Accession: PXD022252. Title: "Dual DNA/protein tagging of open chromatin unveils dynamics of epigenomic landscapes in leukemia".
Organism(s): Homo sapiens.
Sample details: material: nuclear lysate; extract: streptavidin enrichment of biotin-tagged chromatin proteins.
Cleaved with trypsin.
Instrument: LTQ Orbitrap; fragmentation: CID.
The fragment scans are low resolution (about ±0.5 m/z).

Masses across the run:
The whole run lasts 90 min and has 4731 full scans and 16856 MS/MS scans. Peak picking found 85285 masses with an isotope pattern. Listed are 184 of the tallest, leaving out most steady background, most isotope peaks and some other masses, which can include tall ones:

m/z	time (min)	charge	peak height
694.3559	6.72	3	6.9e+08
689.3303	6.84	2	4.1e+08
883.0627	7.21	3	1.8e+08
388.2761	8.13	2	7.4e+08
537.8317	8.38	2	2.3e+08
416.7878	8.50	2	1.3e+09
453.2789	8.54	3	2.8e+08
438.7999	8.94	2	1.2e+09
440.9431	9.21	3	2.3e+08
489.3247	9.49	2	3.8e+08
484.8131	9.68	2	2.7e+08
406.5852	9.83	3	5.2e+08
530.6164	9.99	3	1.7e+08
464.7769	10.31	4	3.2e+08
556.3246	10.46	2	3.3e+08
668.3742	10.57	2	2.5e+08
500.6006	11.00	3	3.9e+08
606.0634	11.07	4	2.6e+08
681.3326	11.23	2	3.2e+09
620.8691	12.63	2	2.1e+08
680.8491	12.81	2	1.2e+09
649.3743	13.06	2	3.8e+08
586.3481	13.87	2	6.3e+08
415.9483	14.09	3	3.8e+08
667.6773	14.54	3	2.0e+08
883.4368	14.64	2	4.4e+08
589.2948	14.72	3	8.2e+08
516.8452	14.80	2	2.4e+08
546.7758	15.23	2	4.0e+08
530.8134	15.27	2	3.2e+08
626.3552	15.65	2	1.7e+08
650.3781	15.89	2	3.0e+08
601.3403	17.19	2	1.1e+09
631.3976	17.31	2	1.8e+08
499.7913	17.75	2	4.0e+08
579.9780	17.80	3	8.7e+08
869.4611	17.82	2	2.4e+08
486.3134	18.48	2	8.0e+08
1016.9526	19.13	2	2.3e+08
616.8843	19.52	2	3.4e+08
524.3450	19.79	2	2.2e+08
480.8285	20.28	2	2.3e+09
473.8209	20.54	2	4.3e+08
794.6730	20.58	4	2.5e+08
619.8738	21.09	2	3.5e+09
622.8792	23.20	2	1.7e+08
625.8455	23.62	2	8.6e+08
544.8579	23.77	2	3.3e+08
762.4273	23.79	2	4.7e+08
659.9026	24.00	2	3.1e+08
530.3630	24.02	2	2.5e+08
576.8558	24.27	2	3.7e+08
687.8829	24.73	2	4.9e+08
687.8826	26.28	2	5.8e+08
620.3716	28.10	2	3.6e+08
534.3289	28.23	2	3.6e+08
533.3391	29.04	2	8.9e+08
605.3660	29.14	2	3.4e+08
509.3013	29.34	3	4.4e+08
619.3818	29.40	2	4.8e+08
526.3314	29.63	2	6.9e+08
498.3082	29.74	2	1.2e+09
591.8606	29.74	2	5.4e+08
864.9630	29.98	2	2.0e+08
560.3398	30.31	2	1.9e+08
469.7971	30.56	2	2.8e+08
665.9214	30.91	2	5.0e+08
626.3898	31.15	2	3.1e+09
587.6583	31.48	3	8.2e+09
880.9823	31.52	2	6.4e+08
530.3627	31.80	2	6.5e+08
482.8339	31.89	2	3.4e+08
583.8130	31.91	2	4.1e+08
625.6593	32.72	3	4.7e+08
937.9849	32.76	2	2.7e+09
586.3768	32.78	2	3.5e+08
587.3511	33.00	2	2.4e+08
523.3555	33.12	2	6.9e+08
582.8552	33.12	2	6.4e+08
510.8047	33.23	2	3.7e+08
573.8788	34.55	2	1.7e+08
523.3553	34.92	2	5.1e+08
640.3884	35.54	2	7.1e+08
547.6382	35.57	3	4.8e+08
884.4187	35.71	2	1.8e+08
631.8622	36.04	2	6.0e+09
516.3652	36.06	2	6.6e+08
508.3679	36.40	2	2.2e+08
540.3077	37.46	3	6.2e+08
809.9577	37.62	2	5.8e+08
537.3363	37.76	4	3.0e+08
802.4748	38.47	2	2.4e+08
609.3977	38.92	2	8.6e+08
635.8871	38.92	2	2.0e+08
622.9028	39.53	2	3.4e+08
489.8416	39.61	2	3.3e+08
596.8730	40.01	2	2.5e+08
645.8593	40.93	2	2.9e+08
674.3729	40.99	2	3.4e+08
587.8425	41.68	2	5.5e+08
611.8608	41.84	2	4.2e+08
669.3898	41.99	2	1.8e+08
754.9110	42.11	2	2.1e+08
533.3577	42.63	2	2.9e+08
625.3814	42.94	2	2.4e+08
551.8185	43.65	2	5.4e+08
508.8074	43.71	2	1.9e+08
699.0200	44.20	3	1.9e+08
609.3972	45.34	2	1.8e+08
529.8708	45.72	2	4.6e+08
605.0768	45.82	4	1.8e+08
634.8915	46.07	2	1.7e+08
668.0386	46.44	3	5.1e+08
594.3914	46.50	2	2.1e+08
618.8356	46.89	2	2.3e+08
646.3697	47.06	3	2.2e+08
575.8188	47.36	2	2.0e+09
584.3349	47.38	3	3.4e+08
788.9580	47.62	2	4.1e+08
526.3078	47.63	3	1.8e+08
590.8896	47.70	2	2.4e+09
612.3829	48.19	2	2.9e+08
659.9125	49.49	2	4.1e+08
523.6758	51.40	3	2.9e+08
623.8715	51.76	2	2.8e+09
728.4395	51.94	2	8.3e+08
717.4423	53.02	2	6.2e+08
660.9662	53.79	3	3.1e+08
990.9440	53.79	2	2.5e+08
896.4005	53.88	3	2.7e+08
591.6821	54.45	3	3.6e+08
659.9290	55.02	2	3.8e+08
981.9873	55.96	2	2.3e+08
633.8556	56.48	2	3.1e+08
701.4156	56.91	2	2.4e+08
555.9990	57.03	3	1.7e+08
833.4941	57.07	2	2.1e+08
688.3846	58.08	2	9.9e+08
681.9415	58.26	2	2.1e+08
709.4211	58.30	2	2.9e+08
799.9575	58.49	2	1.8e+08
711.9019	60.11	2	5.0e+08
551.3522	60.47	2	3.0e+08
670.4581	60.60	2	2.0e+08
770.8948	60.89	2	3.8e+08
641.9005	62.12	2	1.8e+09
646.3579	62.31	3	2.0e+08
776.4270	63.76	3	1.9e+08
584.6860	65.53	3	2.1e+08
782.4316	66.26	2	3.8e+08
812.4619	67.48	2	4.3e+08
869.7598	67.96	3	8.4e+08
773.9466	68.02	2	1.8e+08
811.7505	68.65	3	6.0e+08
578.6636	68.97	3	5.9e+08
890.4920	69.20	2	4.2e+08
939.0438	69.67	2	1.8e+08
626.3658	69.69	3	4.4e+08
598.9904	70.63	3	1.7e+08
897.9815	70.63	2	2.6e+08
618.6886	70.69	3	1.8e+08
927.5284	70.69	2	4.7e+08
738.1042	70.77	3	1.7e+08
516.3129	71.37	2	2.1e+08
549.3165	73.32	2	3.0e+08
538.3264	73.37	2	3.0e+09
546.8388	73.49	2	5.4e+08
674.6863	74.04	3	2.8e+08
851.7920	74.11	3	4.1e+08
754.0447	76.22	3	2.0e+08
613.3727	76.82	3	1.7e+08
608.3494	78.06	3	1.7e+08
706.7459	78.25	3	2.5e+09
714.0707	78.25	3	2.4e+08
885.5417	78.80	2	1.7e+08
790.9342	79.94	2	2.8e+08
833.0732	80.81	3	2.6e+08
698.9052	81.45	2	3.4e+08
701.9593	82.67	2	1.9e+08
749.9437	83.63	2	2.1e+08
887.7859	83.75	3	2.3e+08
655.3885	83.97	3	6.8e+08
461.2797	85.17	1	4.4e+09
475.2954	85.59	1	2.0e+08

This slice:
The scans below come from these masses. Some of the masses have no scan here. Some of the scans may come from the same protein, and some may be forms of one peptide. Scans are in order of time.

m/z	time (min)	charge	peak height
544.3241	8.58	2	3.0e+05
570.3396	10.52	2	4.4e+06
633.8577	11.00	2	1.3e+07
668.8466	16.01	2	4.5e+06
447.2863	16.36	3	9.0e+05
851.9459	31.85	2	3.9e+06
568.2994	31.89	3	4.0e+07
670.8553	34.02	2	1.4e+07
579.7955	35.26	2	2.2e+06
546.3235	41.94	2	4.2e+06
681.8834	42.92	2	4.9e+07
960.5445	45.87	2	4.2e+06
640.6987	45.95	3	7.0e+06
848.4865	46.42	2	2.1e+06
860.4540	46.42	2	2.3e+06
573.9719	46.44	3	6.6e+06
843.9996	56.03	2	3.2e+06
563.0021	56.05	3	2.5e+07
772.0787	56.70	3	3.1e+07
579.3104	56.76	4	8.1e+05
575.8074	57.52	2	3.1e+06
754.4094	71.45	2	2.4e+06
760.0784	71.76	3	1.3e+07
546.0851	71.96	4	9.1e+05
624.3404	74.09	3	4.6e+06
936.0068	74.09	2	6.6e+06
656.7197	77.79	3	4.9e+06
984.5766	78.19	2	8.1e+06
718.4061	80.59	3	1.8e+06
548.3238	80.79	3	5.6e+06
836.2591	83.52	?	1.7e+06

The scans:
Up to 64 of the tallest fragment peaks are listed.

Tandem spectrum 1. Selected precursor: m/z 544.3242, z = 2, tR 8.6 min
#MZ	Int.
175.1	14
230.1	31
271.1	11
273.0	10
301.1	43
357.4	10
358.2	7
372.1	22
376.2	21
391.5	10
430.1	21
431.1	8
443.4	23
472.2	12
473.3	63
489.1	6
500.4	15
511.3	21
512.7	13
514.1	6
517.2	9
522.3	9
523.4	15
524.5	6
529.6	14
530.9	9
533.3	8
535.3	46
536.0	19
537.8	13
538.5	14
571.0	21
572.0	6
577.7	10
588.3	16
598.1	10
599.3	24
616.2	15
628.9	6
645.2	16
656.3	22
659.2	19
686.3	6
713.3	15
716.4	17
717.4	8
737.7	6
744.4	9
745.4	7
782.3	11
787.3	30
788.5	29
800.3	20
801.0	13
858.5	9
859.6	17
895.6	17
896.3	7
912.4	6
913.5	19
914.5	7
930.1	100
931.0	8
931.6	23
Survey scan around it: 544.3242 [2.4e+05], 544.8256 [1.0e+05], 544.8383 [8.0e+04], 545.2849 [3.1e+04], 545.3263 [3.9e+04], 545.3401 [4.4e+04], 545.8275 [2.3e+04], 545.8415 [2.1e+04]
Peptide matches:
1. (tmt)-AAAGVGGSLR (confident)
What each peak is: 175.1 y1, 271.1 y2-NH3, 301.1 b1, 372.1 b2, 443.4 b3, 472.2 a4 or y5-NH3, 489.1 y5, 500.4 b4, 535.3 precursor-H2O^2, 588.3 y6, 599.3 b5, 645.2 y7, 656.3 b6, 713.3 b7, 716.4 y8, 717.4 y8+i, 782.3 b8-H2O, 787.3 y9, 800.3 b8, 913.5 b9, 914.5 b9+i

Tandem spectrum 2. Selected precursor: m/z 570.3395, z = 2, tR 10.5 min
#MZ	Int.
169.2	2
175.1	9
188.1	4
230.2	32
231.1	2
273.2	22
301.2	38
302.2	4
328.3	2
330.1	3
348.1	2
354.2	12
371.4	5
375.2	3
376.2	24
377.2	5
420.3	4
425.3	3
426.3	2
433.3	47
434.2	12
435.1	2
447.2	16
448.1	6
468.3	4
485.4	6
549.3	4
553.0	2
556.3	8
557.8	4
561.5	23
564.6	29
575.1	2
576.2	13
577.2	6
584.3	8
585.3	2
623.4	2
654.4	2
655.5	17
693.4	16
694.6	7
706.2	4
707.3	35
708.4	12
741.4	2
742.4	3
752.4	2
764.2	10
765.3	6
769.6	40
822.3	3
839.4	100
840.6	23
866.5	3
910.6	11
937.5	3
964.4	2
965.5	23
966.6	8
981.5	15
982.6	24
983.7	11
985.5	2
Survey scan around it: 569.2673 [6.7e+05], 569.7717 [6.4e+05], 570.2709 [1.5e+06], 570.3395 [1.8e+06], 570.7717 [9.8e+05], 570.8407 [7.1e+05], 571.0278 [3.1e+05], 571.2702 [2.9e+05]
Peptide matches:
1. (tmt)-APSVANPVR (confident)
What each peak is: 175.1 y1, 273.2 a1, 301.2 b1, 354.2 y3-NH3, 371.4 y3, 420.3 y8^2, 561.5 precursor-H2O^2, 584.3 b4, 585.3 b4+i, 655.5 y6 or b5, 742.4 y7, 752.4 b6-NH3, 769.6 b6, 839.4 y8, 840.6 y8+i, 866.5 b7, 965.5 b8, 966.6 b8+i

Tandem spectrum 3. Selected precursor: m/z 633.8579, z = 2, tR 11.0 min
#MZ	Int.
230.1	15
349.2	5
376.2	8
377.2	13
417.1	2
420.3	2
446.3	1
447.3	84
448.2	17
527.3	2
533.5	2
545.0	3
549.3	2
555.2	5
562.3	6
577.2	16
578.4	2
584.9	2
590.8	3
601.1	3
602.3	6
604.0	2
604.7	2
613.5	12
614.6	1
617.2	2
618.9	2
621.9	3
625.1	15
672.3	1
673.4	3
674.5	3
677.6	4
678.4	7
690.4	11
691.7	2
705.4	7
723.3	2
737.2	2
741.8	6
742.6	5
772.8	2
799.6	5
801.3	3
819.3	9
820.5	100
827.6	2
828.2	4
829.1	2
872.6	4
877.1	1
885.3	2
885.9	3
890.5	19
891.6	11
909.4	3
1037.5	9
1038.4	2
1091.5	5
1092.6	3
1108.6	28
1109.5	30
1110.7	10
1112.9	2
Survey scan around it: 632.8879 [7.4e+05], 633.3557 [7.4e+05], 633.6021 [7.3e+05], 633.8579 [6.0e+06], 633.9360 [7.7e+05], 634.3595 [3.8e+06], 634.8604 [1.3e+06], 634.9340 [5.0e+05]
Peptide matches:
1. (tmt)-FAEQDAK(tmt) (confident)
What each peak is: 349.2 a1, 376.2 y1, 377.2 b1, 420.3 a2, 447.3 y2, 448.2 b2, 549.3 a3, 562.3 y3, 577.2 b3, 578.4 b3+i, 625.1 precursor-H2O^2, 673.4 y4-NH3, 690.4 y4, 705.4 b4, 819.3 y5, 820.5 b5, 872.6 y6-H2O, 890.5 y6, 891.6 y6+i

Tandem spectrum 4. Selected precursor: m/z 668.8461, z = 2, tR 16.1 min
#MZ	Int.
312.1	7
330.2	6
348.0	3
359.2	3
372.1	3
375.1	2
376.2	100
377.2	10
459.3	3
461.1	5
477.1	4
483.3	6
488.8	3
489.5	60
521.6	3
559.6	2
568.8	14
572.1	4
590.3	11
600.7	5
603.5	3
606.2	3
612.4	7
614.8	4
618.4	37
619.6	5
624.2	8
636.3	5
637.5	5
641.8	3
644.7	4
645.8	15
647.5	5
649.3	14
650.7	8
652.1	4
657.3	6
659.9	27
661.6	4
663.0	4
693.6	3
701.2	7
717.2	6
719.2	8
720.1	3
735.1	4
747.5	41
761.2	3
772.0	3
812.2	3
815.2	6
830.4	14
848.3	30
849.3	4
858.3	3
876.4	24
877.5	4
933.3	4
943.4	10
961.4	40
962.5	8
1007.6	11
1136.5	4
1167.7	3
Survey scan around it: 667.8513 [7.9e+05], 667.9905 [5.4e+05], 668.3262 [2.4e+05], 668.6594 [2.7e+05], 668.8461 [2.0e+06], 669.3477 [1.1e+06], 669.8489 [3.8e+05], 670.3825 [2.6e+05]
Peptide matches:
1. (ac)-M(ox)AEVEETLK(tmt) (confident)
What each peak is: 359.2 y1-NH3, 372.1 b3-H2O, 376.2 y1, 377.2 y1+i, 489.5 y2, 590.3 y3, 618.4 b5, 659.9 precursor-H2O^2, 719.2 y4 or a6, 747.5 b6, 830.4 b7-H2O or y5-H2O, 848.3 b7 or y5, 943.4 b8-H2O, 961.4 b8, 962.5 b8+i

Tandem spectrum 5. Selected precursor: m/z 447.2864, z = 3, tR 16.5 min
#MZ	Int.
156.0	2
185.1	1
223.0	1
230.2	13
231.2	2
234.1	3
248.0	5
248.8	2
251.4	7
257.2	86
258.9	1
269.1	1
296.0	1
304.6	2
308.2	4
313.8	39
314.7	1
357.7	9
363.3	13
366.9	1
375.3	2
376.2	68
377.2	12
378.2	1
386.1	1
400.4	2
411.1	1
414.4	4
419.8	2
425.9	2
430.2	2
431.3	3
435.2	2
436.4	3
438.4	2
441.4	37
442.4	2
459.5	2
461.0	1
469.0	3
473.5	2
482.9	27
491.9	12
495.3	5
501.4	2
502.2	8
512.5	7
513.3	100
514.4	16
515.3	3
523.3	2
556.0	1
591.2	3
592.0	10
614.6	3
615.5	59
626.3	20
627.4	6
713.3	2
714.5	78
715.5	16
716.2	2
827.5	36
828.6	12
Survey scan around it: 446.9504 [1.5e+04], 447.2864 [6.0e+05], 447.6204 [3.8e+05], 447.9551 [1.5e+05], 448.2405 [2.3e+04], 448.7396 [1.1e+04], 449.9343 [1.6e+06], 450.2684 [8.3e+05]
Peptide matches:
1. (tmt)-NSALVIHK(tmt) (confident)
What each peak is: 257.2 y2^2, 308.2 b4^2, 313.8 y3^2, 357.7 b5^2, 363.3 y4^2, 376.2 y1, 377.2 y1+i, 414.4 b6^2, 419.8 y5^2, 431.3 b2, 441.4 precursor-H2O^3, 482.9 b7^2, 495.3 y2-H2O, 502.2 b3, 513.3 y2, 514.4 y2+i, 626.3 y3, 627.4 y3+i, 714.5 b5, 715.5 b5+i, 827.5 b6, 828.6 b6+i

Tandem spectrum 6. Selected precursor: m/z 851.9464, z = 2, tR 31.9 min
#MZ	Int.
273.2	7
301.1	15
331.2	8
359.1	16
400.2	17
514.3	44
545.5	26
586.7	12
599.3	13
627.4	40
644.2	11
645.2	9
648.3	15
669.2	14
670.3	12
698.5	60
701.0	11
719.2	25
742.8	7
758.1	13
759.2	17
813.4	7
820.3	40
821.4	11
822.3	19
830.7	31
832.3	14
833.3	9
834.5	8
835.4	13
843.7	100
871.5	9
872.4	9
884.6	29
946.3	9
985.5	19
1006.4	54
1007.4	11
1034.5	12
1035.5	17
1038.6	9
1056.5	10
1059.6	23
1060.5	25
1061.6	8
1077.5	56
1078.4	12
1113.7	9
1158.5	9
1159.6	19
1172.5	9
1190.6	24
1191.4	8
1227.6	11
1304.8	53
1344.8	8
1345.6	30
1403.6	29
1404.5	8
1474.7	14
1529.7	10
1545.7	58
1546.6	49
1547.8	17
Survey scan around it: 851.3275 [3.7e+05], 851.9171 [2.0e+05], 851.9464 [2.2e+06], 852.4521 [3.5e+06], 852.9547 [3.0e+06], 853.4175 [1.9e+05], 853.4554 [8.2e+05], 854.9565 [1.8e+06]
Peptide matches:
1. (tmt)-EWVNLYHSAAAGR (confident)
What each peak is: 331.2 a1, 359.1 b1, 545.5 b2, 644.2 b3, 669.2 y7, 701.0 b10^2, 832.3 y8, 833.3 y8+i, 871.5 b5, 1034.5 b6, 1059.6 y10, 1158.5 y11, 1344.8 y12

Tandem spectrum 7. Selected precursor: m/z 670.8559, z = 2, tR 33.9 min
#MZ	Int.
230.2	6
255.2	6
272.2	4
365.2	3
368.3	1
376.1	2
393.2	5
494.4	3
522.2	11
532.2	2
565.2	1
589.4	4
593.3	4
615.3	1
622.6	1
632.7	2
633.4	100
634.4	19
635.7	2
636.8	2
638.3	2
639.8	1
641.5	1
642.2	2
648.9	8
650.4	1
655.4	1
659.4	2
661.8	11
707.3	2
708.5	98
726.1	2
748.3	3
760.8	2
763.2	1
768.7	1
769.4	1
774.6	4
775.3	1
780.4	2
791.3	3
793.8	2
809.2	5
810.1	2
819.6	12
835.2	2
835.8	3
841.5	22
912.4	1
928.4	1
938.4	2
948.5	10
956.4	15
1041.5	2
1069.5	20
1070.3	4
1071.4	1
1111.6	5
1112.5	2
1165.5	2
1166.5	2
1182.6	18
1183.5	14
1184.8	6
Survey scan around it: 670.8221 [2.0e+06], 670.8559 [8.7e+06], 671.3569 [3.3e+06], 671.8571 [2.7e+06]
Peptide matches:
1. (tmt)-YEADTFLPR (confident)
What each peak is: 255.2 y2-NH3, 272.2 y2, 365.2 a1, 393.2 b1, 494.4 a2, 522.2 b2, 532.2 y4, 593.3 b3, 633.4 y5, 634.4 y5+i, 661.8 precursor-H2O^2, 708.5 b4, 748.3 y6, 791.3 b5-H2O, 809.2 b5, 810.1 b5+i, 819.6 y7, 938.4 b6-H2O, 948.5 y8, 956.4 b6, 1069.5 b7, 1070.3 b7+i, 1166.5 b8

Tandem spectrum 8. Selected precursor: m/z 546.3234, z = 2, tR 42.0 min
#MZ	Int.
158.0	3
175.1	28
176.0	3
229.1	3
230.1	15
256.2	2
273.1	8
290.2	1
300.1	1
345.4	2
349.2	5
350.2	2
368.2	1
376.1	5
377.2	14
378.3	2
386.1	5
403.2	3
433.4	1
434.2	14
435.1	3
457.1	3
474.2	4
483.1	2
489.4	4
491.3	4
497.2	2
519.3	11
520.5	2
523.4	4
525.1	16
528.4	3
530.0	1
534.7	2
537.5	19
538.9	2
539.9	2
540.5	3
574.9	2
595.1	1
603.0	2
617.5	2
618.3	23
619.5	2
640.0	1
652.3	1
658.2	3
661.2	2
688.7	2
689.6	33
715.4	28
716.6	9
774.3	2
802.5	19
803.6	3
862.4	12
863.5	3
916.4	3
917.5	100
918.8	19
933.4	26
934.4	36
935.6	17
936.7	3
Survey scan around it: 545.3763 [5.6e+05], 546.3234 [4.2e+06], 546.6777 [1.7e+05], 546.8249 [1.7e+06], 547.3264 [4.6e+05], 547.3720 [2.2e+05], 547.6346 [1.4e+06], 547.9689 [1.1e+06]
Peptide matches:
1. (tmt)-FGIAALDR (confident)
What each peak is: 158.0 y1-NH3, 175.1 y1, 290.2 y2, 377.2 b1, 378.3 b1+i, 386.1 y3-NH3, 403.2 y3, 434.2 b2, 435.1 b2+i, 457.1 y4-NH3, 474.2 y4, 519.3 a3, 537.5 precursor-H2O^2, 618.3 b4, 658.2 y6, 689.6 b5, 715.4 y7, 802.5 b6, 803.6 b6+i, 917.5 b7

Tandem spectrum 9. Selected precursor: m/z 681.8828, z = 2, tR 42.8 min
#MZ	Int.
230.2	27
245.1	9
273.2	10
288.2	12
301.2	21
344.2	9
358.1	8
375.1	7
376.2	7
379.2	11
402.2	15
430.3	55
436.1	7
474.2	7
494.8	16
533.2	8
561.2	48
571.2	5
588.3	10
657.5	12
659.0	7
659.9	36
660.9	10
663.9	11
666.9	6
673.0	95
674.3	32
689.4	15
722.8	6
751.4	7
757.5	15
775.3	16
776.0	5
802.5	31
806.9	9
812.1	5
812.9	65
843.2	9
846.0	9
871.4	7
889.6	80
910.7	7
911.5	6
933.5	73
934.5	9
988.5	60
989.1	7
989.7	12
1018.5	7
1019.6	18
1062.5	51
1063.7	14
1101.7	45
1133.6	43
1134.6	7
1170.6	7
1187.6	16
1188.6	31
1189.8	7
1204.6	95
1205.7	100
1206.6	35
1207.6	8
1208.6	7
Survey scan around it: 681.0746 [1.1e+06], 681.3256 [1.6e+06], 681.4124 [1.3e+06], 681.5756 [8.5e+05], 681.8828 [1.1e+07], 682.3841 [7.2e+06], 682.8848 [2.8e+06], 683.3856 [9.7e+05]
Peptide matches:
1. (tmt)-AEMLTNVISR (confident)
What each peak is: 245.1 y2-NH3, 273.2 a1, 301.2 b1, 358.1 y3-NH3, 375.1 y3, 402.2 a2, 430.3 b2, 474.2 y4, 533.2 a3, 561.2 b3, 571.2 y5-NH3, 588.3 y5, 673.0 precursor-H2O^2, 674.3 b4, 689.4 y6, 775.3 b5, 802.5 y7, 871.4 b6-H2O, 889.6 b6, 933.5 y8, 934.5 y8+i, 988.5 b7, 1062.5 y9, 1101.7 b8, 1170.6 b9-H2O, 1188.6 b9, 1189.8 b9+i

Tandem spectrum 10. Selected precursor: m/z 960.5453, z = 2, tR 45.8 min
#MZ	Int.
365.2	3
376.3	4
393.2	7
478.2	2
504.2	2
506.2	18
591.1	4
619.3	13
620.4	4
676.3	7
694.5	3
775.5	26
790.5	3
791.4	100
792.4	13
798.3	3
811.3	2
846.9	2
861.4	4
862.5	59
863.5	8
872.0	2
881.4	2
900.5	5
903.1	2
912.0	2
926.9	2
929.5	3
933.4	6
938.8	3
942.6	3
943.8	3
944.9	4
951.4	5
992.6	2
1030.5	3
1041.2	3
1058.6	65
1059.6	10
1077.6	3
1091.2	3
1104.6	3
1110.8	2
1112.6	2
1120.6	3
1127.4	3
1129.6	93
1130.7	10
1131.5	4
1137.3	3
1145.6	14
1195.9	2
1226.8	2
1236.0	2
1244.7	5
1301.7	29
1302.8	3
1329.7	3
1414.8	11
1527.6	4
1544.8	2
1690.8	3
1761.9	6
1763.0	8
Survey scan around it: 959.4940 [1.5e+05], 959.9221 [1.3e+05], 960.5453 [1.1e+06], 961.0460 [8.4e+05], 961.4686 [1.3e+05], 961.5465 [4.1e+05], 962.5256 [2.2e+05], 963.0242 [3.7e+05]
Peptide matches:
1. (tmt)-YLLGDAPVSPSSQK(tmt) (confident)
What each peak is: 365.2 a1, 376.3 y1, 393.2 b1, 504.2 y2, 506.2 b2, 619.3 b3, 620.4 b3+i, 676.3 b4, 775.5 y5, 791.4 b5, 792.4 b5+i, 862.5 y6 or b6, 1058.6 y8, 1059.6 y8+i, 1112.6 y9-NH3, 1129.6 y9, 1130.7 y9+i, 1145.6 b9, 1226.8 y10-H2O, 1244.7 y10, 1301.7 y11, 1302.8 y11+i, 1329.7 b11, 1414.8 y12, 1544.8 b13

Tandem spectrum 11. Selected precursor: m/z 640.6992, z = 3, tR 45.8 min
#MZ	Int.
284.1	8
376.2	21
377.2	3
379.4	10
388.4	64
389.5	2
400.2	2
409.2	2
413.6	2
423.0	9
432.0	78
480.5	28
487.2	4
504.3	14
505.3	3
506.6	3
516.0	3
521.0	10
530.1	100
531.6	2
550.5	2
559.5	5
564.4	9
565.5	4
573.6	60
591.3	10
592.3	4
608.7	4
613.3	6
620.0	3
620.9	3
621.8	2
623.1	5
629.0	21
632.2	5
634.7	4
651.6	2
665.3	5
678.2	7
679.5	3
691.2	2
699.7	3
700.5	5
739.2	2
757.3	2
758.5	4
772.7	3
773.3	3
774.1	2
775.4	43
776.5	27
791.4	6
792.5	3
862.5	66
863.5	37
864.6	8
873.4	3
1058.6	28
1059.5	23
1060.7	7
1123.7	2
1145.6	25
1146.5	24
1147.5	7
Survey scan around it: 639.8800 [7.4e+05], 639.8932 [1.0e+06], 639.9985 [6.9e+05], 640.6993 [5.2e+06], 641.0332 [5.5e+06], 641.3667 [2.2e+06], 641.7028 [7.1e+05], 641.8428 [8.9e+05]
The same neutral mass as scan 10, at another charge and at about the same time. The peaks in common include scan 10's b5, b9, y1, y2 and y5.
Peptide matches:
1. (tmt)-YLLGDAPVSPSSQK(tmt) (confident)
What each peak is: 376.2 y1, 377.2 y1+i, 388.4 y5^2, 432.0 y6^2 or b6^2, 480.5 b7^2, 504.3 y2, 505.3 y2+i, 521.0 b8-H2O^2 or y8-H2O^2, 530.1 y8^2 or b8^2, 564.4 b9-H2O^2, 573.6 b9^2, 591.3 y3, 592.3 y3+i, 665.3 b11^2, 775.4 y5, 776.5 y5+i, 791.4 b5, 792.5 b5+i, 862.5 y6 or b6, 1058.6 y8 or b8, 1145.6 b9

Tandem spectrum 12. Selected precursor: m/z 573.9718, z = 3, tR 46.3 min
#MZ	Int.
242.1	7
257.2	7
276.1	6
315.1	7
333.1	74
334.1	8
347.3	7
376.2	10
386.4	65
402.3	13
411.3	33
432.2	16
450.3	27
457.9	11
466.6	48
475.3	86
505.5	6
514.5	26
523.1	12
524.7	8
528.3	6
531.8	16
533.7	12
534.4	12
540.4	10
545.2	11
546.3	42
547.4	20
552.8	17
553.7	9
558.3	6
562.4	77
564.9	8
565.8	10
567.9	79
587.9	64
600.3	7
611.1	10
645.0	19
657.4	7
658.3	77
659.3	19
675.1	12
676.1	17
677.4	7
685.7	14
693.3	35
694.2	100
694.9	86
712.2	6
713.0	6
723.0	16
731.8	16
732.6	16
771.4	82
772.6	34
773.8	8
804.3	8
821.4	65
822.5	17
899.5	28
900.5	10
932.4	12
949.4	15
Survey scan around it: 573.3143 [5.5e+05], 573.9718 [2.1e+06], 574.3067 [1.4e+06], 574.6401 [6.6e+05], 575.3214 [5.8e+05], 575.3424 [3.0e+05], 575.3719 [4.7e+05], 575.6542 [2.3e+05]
Peptide matches:
1. (tmt)-WELLQQM(ox)NVGTR (confident)
What each peak is: 276.1 y2, 315.1 y3-H2O, 333.1 y3, 347.3 y6^2, 402.3 y7-H2O^2, 411.3 y7^2, 432.2 y4, 475.3 y8^2, 514.5 b6^2, 528.3 y5-H2O, 531.8 y9^2, 545.2 b2, 546.3 y5, 547.4 y5+i, 567.9 precursor-H2O^3, 587.9 b7^2, 645.0 b8^2, 658.3 b3, 659.3 b3+i, 693.3 y6, 694.2 b9^2, 723.0 b10^2, 771.4 b4, 821.4 y7, 822.5 y7+i, 899.5 b5, 900.5 b5+i, 932.4 y8-NH3, 949.4 y8

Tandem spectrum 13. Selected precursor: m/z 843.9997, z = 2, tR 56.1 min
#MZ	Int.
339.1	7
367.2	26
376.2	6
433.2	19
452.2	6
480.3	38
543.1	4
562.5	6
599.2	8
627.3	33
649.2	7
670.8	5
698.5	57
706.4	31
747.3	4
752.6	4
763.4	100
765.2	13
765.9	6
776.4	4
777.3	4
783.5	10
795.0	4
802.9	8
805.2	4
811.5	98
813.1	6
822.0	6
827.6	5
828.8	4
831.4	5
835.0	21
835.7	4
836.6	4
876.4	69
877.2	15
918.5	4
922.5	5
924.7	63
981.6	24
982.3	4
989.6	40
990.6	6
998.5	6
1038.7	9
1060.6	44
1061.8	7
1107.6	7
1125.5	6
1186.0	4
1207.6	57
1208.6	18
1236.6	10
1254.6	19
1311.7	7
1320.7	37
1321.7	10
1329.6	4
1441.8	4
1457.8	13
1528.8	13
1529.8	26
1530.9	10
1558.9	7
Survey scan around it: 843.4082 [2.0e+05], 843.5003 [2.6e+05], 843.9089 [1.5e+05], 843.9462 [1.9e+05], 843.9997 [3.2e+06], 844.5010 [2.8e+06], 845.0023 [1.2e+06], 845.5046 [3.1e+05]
Peptide matches:
1. (tmt)-HLFAILGGSEGK(tmt) (confident)
What each peak is: 339.1 a1, 367.2 b1, 376.2 y1, 433.2 y2, 452.2 a2, 480.3 b2, 599.2 a3, 627.3 b3, 698.5 b4, 706.4 y5, 763.4 y6, 783.5 a5, 811.5 b5, 835.0 precursor-H2O^2, 876.4 y7, 877.2 y7+i, 924.7 b6, 981.6 b7, 989.6 y8, 990.6 y8+i, 1038.7 b8, 1060.6 y9, 1061.8 y9+i, 1107.6 b9-H2O, 1125.5 b9, 1207.6 y10, 1208.6 y10+i, 1236.6 b10-H2O, 1254.6 b10, 1311.7 b11, 1320.7 y11, 1321.7 y11+i

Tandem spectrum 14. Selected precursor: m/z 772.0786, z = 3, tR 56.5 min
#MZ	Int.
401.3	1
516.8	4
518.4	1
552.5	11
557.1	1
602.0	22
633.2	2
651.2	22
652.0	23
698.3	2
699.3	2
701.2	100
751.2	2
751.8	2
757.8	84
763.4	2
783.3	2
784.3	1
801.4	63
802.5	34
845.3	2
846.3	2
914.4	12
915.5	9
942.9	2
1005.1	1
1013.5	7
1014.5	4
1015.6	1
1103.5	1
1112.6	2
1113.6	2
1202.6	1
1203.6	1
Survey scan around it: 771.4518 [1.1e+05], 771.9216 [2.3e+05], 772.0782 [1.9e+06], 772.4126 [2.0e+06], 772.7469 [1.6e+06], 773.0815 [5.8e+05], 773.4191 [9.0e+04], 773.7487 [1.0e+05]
Peptide matches:
1. (tmt)-IYDPQEGAVVVLPADSQQR (probable)
What each peak is: 516.8 b7^2, 552.5 b8^2, 602.0 b9^2, 651.2 b10^2, 701.2 b11^2, 757.8 b12^2, 783.3 y7-H2O, 801.4 y7, 802.5 y7+i, 846.3 b5, 914.4 y8, 915.5 y8+i, 1013.5 y9, 1112.6 y10, 1113.6 y10+i, 1202.6 b9, 1203.6 b9+i

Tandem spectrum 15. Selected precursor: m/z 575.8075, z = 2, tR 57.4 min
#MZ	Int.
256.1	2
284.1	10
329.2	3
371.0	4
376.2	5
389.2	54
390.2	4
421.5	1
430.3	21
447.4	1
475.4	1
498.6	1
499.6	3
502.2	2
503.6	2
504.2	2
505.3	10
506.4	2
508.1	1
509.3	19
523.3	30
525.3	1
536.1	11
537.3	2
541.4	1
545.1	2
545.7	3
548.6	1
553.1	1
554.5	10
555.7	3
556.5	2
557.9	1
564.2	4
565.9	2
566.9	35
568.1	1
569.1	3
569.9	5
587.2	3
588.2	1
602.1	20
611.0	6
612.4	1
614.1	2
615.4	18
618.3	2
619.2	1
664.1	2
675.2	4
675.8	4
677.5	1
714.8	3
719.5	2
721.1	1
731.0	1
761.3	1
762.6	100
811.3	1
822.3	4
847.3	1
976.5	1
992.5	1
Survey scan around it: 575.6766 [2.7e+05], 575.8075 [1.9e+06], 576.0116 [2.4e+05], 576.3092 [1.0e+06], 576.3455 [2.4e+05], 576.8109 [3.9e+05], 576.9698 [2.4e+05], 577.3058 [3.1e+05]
Peptide matches:
1. (tmt)-VTGQFPWS (confident)
What each peak is: 329.2 b1, 389.2 y3, 390.2 y3+i, 430.3 b2, 536.1 y4, 537.3 y4+i, 566.9 precursor-H2O^2, 615.4 b4, 762.6 b5, 822.3 y7

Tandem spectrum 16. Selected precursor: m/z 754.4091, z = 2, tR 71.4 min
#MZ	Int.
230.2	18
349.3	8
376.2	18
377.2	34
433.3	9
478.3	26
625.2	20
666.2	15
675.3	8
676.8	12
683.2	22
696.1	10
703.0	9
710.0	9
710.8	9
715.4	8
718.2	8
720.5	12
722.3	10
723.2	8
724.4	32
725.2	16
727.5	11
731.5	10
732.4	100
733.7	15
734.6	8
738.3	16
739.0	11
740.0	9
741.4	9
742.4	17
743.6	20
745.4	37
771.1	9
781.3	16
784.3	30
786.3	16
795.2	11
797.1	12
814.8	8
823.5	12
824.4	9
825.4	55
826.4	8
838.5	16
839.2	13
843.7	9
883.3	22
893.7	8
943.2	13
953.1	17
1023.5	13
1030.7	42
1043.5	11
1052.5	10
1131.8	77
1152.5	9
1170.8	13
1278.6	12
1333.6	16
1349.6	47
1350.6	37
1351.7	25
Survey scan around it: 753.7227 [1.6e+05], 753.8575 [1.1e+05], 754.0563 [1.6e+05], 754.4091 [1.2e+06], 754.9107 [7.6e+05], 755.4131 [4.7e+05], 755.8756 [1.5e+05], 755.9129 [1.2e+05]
Peptide matches:
1. (tmt)-FTFVTPTFYR (confident)
What each peak is: 349.3 a1, 377.2 b1, 478.3 b2, 625.2 b3, 683.2 y5, 724.4 b4, 725.2 b4+i, 745.4 precursor-H2O^2, 784.3 y6, 825.4 b5, 826.4 b5+i, 883.3 y7, 1023.5 b7, 1152.5 b8-H2O, 1333.6 b9

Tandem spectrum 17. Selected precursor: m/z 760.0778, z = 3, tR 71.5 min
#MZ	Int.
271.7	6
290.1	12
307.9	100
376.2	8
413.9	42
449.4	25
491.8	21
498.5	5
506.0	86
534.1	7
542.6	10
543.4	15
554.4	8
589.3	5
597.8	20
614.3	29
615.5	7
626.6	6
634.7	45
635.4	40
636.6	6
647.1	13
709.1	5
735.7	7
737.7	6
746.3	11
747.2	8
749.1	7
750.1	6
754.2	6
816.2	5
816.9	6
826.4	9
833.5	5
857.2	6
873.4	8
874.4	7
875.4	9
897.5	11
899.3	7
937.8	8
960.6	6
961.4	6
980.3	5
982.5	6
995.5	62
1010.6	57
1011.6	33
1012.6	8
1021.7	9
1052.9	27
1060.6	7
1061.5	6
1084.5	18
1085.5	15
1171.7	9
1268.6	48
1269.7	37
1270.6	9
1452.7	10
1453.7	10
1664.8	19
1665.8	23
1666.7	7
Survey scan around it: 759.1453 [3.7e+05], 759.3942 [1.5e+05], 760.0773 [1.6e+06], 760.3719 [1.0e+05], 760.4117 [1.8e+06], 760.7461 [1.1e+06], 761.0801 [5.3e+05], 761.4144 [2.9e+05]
Peptide matches:
1. (tmt)-RLDPDAIPSPIQVIEDDR (confident)
What each peak is: 290.1 y2, 307.9 b3^2, 413.9 b5^2, 449.4 b6^2, 506.0 b7^2, 534.1 y4, 542.6 y9^2, 554.4 b8^2, 597.8 b9^2, 614.3 b3, 615.5 b3+i, 634.7 y11^2, 746.3 y6, 754.2 precursor-H2O^3, 816.9 b13^2, 826.4 b5, 873.4 b14^2, 897.5 b6, 995.5 b16^2, 1010.6 b7, 1011.6 b7+i, 1052.9 b17^2, 1084.5 y9, 1085.5 y9+i, 1171.7 y10, 1268.6 y11, 1269.7 y11+i, 1452.7 y13, 1453.7 y13+i, 1664.8 y15, 1665.8 y15+i

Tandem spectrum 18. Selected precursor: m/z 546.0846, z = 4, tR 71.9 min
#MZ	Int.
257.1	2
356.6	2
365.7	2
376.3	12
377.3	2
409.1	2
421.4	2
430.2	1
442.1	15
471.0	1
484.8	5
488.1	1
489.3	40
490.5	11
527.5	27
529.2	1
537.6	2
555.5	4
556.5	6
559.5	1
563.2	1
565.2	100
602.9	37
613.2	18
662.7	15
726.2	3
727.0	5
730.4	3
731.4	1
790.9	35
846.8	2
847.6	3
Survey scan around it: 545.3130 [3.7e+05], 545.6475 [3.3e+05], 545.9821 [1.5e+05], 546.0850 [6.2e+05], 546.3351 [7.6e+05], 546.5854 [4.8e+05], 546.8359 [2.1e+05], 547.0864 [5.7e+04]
Peptide matches:
1. (tmt)-THMLTNAILVQQIIK(tmt) (confident)
What each peak is: 356.6 b4^2, 376.3 y1, 377.3 y1+i, 489.3 y2, 556.5 b8^2, 613.2 b9^2, 662.7 b10^2, 730.4 y4, 731.4 y4+i, 790.9 b12^2

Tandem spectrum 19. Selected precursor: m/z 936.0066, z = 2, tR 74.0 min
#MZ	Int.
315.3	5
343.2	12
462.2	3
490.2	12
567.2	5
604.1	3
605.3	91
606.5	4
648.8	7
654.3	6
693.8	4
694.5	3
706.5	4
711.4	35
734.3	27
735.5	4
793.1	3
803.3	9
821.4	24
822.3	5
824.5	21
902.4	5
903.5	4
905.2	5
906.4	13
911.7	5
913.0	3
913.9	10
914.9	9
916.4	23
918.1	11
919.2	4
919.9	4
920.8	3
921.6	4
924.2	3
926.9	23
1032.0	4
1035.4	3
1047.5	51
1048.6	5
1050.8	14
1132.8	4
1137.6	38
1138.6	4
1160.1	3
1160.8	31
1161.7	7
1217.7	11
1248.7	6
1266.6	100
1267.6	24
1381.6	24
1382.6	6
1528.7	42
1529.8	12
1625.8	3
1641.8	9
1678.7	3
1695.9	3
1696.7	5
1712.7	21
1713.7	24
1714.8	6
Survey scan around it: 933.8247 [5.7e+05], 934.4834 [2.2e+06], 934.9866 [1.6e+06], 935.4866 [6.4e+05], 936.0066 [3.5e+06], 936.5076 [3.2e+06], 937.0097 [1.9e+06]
Peptide matches:
1. (tmt)-LFDESILIGSGYTAR (confident)
What each peak is: 315.3 a1, 343.2 b1, 462.2 a2, 490.2 b2, 567.2 y5, 605.3 b3, 654.3 y6, 711.4 y7, 734.3 b4, 803.3 b5-H2O, 821.4 b5, 822.3 b5+i, 824.5 y8, 906.4 a6, 916.4 b6-H2O, 926.9 precursor-H2O^2, 1047.5 b7, 1048.6 b7+i, 1137.6 y11, 1138.6 y11+i, 1160.8 b8, 1161.7 b8+i, 1217.7 b9, 1248.7 y12-H2O, 1266.6 y12, 1267.6 y12+i, 1381.6 y13, 1382.6 y13+i, 1528.7 y14, 1529.8 y14+i, 1625.8 b13, 1678.7 b14-H2O, 1696.7 b14

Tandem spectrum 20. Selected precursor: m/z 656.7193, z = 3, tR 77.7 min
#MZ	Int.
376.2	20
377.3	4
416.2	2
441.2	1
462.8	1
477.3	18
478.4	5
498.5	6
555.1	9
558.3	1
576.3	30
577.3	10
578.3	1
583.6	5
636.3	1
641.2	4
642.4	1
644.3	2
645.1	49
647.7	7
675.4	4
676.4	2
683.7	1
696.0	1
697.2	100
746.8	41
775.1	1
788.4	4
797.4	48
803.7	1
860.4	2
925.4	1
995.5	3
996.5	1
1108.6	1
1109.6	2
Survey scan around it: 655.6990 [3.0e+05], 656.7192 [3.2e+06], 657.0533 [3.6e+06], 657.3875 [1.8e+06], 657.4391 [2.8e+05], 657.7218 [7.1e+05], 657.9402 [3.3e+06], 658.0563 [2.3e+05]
Peptide matches:
1. (tmt)-WPQPWALGQVVTK(tmt) (confident)
What each peak is: 376.2 y1, 377.3 y1+i, 477.3 y2, 478.4 y2+i, 498.5 b6^2, 555.1 b7^2, 576.3 y3, 577.3 y3+i, 641.2 b3, 642.4 b3+i, 675.4 y4, 676.4 y4+i, 697.2 b10^2, 746.8 b11^2, 797.4 b12^2, 995.5 b6, 996.5 b6+i, 1108.6 b7

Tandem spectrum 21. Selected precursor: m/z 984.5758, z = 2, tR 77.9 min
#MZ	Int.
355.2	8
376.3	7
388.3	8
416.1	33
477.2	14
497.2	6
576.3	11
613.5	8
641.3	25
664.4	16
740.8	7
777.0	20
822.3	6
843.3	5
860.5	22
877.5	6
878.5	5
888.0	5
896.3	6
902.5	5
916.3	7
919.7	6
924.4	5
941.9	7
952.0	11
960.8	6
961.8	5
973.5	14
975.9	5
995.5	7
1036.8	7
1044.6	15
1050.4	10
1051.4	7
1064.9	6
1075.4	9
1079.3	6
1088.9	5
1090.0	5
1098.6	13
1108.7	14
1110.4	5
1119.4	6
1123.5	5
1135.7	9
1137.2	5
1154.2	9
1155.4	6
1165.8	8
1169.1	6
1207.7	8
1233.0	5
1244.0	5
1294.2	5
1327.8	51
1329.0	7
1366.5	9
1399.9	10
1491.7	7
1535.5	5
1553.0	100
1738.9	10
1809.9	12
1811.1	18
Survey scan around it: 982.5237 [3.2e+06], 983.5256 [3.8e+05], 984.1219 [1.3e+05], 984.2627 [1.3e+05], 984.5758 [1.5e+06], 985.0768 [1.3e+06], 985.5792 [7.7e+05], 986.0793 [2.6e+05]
Same neutral mass as scan 20, at another charge and at about the same time. Recurring here: scan 20's b3, b6, b7, y1, y2 and y3.
Peptide matches:
1. (tmt)-WPQPWALGQVVTK(tmt) (confident)
What each peak is: 376.3 y1, 388.3 a1, 416.1 b1, 477.2 y2, 576.3 y3, 641.3 b3, 664.4 y10^2, 777.0 y12^2, 860.5 y6, 924.4 b5, 973.5 y7, 995.5 b6, 1044.6 y8, 1108.7 b7, 1327.8 y10, 1329.0 y10+i, 1491.7 b11, 1553.0 y12

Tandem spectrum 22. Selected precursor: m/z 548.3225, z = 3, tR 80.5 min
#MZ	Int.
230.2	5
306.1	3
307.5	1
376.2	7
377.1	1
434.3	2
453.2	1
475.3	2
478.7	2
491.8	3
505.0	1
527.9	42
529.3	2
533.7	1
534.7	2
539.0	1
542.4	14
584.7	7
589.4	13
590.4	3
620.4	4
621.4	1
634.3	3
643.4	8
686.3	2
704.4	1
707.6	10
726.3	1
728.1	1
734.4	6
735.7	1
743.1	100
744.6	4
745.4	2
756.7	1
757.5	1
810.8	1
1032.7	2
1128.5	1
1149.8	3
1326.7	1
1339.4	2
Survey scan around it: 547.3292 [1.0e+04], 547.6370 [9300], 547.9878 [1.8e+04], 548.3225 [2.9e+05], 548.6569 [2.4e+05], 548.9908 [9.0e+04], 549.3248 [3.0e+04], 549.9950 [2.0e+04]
Peptide matches:
1. (tmt)-GFLSGLLDNVK(tmt) plus a sodium ion in place of a proton (+21.982 Da), site not determined (possible)
What each peak is: 376.2 y1, 377.1 y1+i, 434.3 b2, 475.3 y2, 527.9 b8^2, 542.4 precursor-H2O^3, 584.7 b9^2, 589.4 y3, 590.4 y3+i

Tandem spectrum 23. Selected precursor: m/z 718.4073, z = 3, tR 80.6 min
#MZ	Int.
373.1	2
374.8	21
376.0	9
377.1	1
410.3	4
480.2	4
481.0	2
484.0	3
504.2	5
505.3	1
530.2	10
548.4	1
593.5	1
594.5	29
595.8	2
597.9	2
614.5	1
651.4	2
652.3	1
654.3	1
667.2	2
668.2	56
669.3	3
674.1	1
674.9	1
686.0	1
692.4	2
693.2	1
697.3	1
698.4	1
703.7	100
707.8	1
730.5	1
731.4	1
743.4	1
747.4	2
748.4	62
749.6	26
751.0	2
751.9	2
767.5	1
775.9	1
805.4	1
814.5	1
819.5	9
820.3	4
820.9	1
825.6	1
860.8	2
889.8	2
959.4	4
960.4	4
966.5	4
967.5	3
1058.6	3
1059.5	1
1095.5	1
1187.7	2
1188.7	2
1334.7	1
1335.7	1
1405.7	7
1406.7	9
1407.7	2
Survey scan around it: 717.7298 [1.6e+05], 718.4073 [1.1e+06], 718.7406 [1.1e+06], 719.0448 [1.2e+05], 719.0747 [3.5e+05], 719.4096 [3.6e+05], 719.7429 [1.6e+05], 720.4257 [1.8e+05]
Peptide matches:
1. (tmt)-GLEYPAVVEFAPFQK(tmt) (confident)
What each peak is: 374.8 y4^2, 410.3 y5^2, 480.2 b7^2, 484.0 y6^2, 504.2 y2, 505.3 y2+i, 530.2 b8^2, 594.5 b9^2, 668.2 b10^2, 692.4 b4, 693.2 b4+i, 703.7 b11^2, 748.4 y4, 749.6 y4+i, 819.5 y5, 820.3 y5+i, 959.4 b7, 966.5 y6, 967.5 y6+i, 1058.6 b8, 1059.5 b8+i, 1187.7 b9, 1405.7 b11

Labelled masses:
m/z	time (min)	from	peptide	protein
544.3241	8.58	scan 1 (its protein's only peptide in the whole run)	(tmt)-AAAGVGGSLR	LZTS2 (rests on one peptide)
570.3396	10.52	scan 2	(tmt)-APSVANPVR	PLXNA1
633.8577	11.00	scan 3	(tmt)-FAEQDAK(tmt)	FKBP5
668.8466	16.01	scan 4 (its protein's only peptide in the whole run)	(ac)-M(ox)AEVEETLK(tmt)	DYNLRB1 (or a close relative) (rests on one peptide)
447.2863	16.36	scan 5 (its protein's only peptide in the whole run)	(tmt)-NSALVIHK(tmt)	ZNF813 (or a close relative) (rests on one peptide)
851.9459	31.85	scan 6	(tmt)-EWVNLYHSAAAGR	CNOT1
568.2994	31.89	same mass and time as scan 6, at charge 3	(tmt)-EWVNLYHSAAAGR	CNOT1
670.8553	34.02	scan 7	(tmt)-YEADTFLPR	SRCAP
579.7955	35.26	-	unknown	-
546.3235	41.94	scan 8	(tmt)-FGIAALDR	CNOT1
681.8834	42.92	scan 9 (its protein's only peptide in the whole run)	(tmt)-AEMLTNVISR	MAGEC1 (rests on one peptide)
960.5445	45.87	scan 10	(tmt)-YLLGDAPVSPSSQK(tmt)	TERF2IP
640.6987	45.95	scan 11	(tmt)-YLLGDAPVSPSSQK(tmt)	TERF2IP
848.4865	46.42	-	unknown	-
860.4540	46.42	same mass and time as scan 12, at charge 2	(tmt)-WELLQQM(ox)NVGTR	KRT2 (or a close relative), a contaminant
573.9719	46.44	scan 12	(tmt)-WELLQQM(ox)NVGTR	KRT2 (or a close relative), a contaminant
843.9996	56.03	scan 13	(tmt)-HLFAILGGSEGK(tmt)	GCN1
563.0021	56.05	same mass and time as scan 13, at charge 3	(tmt)-HLFAILGGSEGK(tmt)	GCN1
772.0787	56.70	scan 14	(tmt)-IYDPQEGAVVVLPADSQQR	TEX10
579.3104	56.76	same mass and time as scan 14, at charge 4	(tmt)-IYDPQEGAVVVLPADSQQR	TEX10
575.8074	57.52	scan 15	(tmt)-VTGQFPWS	SAMM50
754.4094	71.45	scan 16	(tmt)-FTFVTPTFYR	PLXNA1
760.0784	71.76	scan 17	(tmt)-RLDPDAIPSPIQVIEDDR	SEC24C
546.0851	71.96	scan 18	(tmt)-THMLTNAILVQQIIK(tmt)	TEX10
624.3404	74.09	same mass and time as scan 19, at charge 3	(tmt)-LFDESILIGSGYTAR	TRRAP
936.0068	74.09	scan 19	(tmt)-LFDESILIGSGYTAR	TRRAP
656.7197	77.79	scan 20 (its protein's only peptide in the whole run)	(tmt)-WPQPWALGQVVTK(tmt)	LRWD1 (rests on one peptide)
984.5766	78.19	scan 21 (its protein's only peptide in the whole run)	(tmt)-WPQPWALGQVVTK(tmt)	LRWD1 (rests on one peptide)
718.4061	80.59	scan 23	(tmt)-GLEYPAVVEFAPFQK(tmt)	UPF3A
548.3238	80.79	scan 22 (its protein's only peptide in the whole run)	(tmt)-GFLSGLLDNVK(tmt) and a sodium ion in place of a proton (+21.982 Da), position not fixed by the fragments (only a guess)	TIMM44, if the peptide is right (rests on one peptide)
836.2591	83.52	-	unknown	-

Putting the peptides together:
- Scans 2 and 16: 2 peptides of Plexin-A1 (PLXNA1, Q9UIW2). These scans cover residues 956-965 and 1106-1114 of its 1896 residues.
- Scans 6 and 8: 2 peptides of CCR4-NOT transcription complex subunit 1 (CNOT1, A5YKK6). These scans cover residues 953-960 and 1858-1870 of its 2376 residues.
- Scans 14 and 18: 2 peptides of Testis-expressed protein 10 (TEX10, Q9NXF1). These scans cover residues 599-617 and 875-889 of its 929 residues.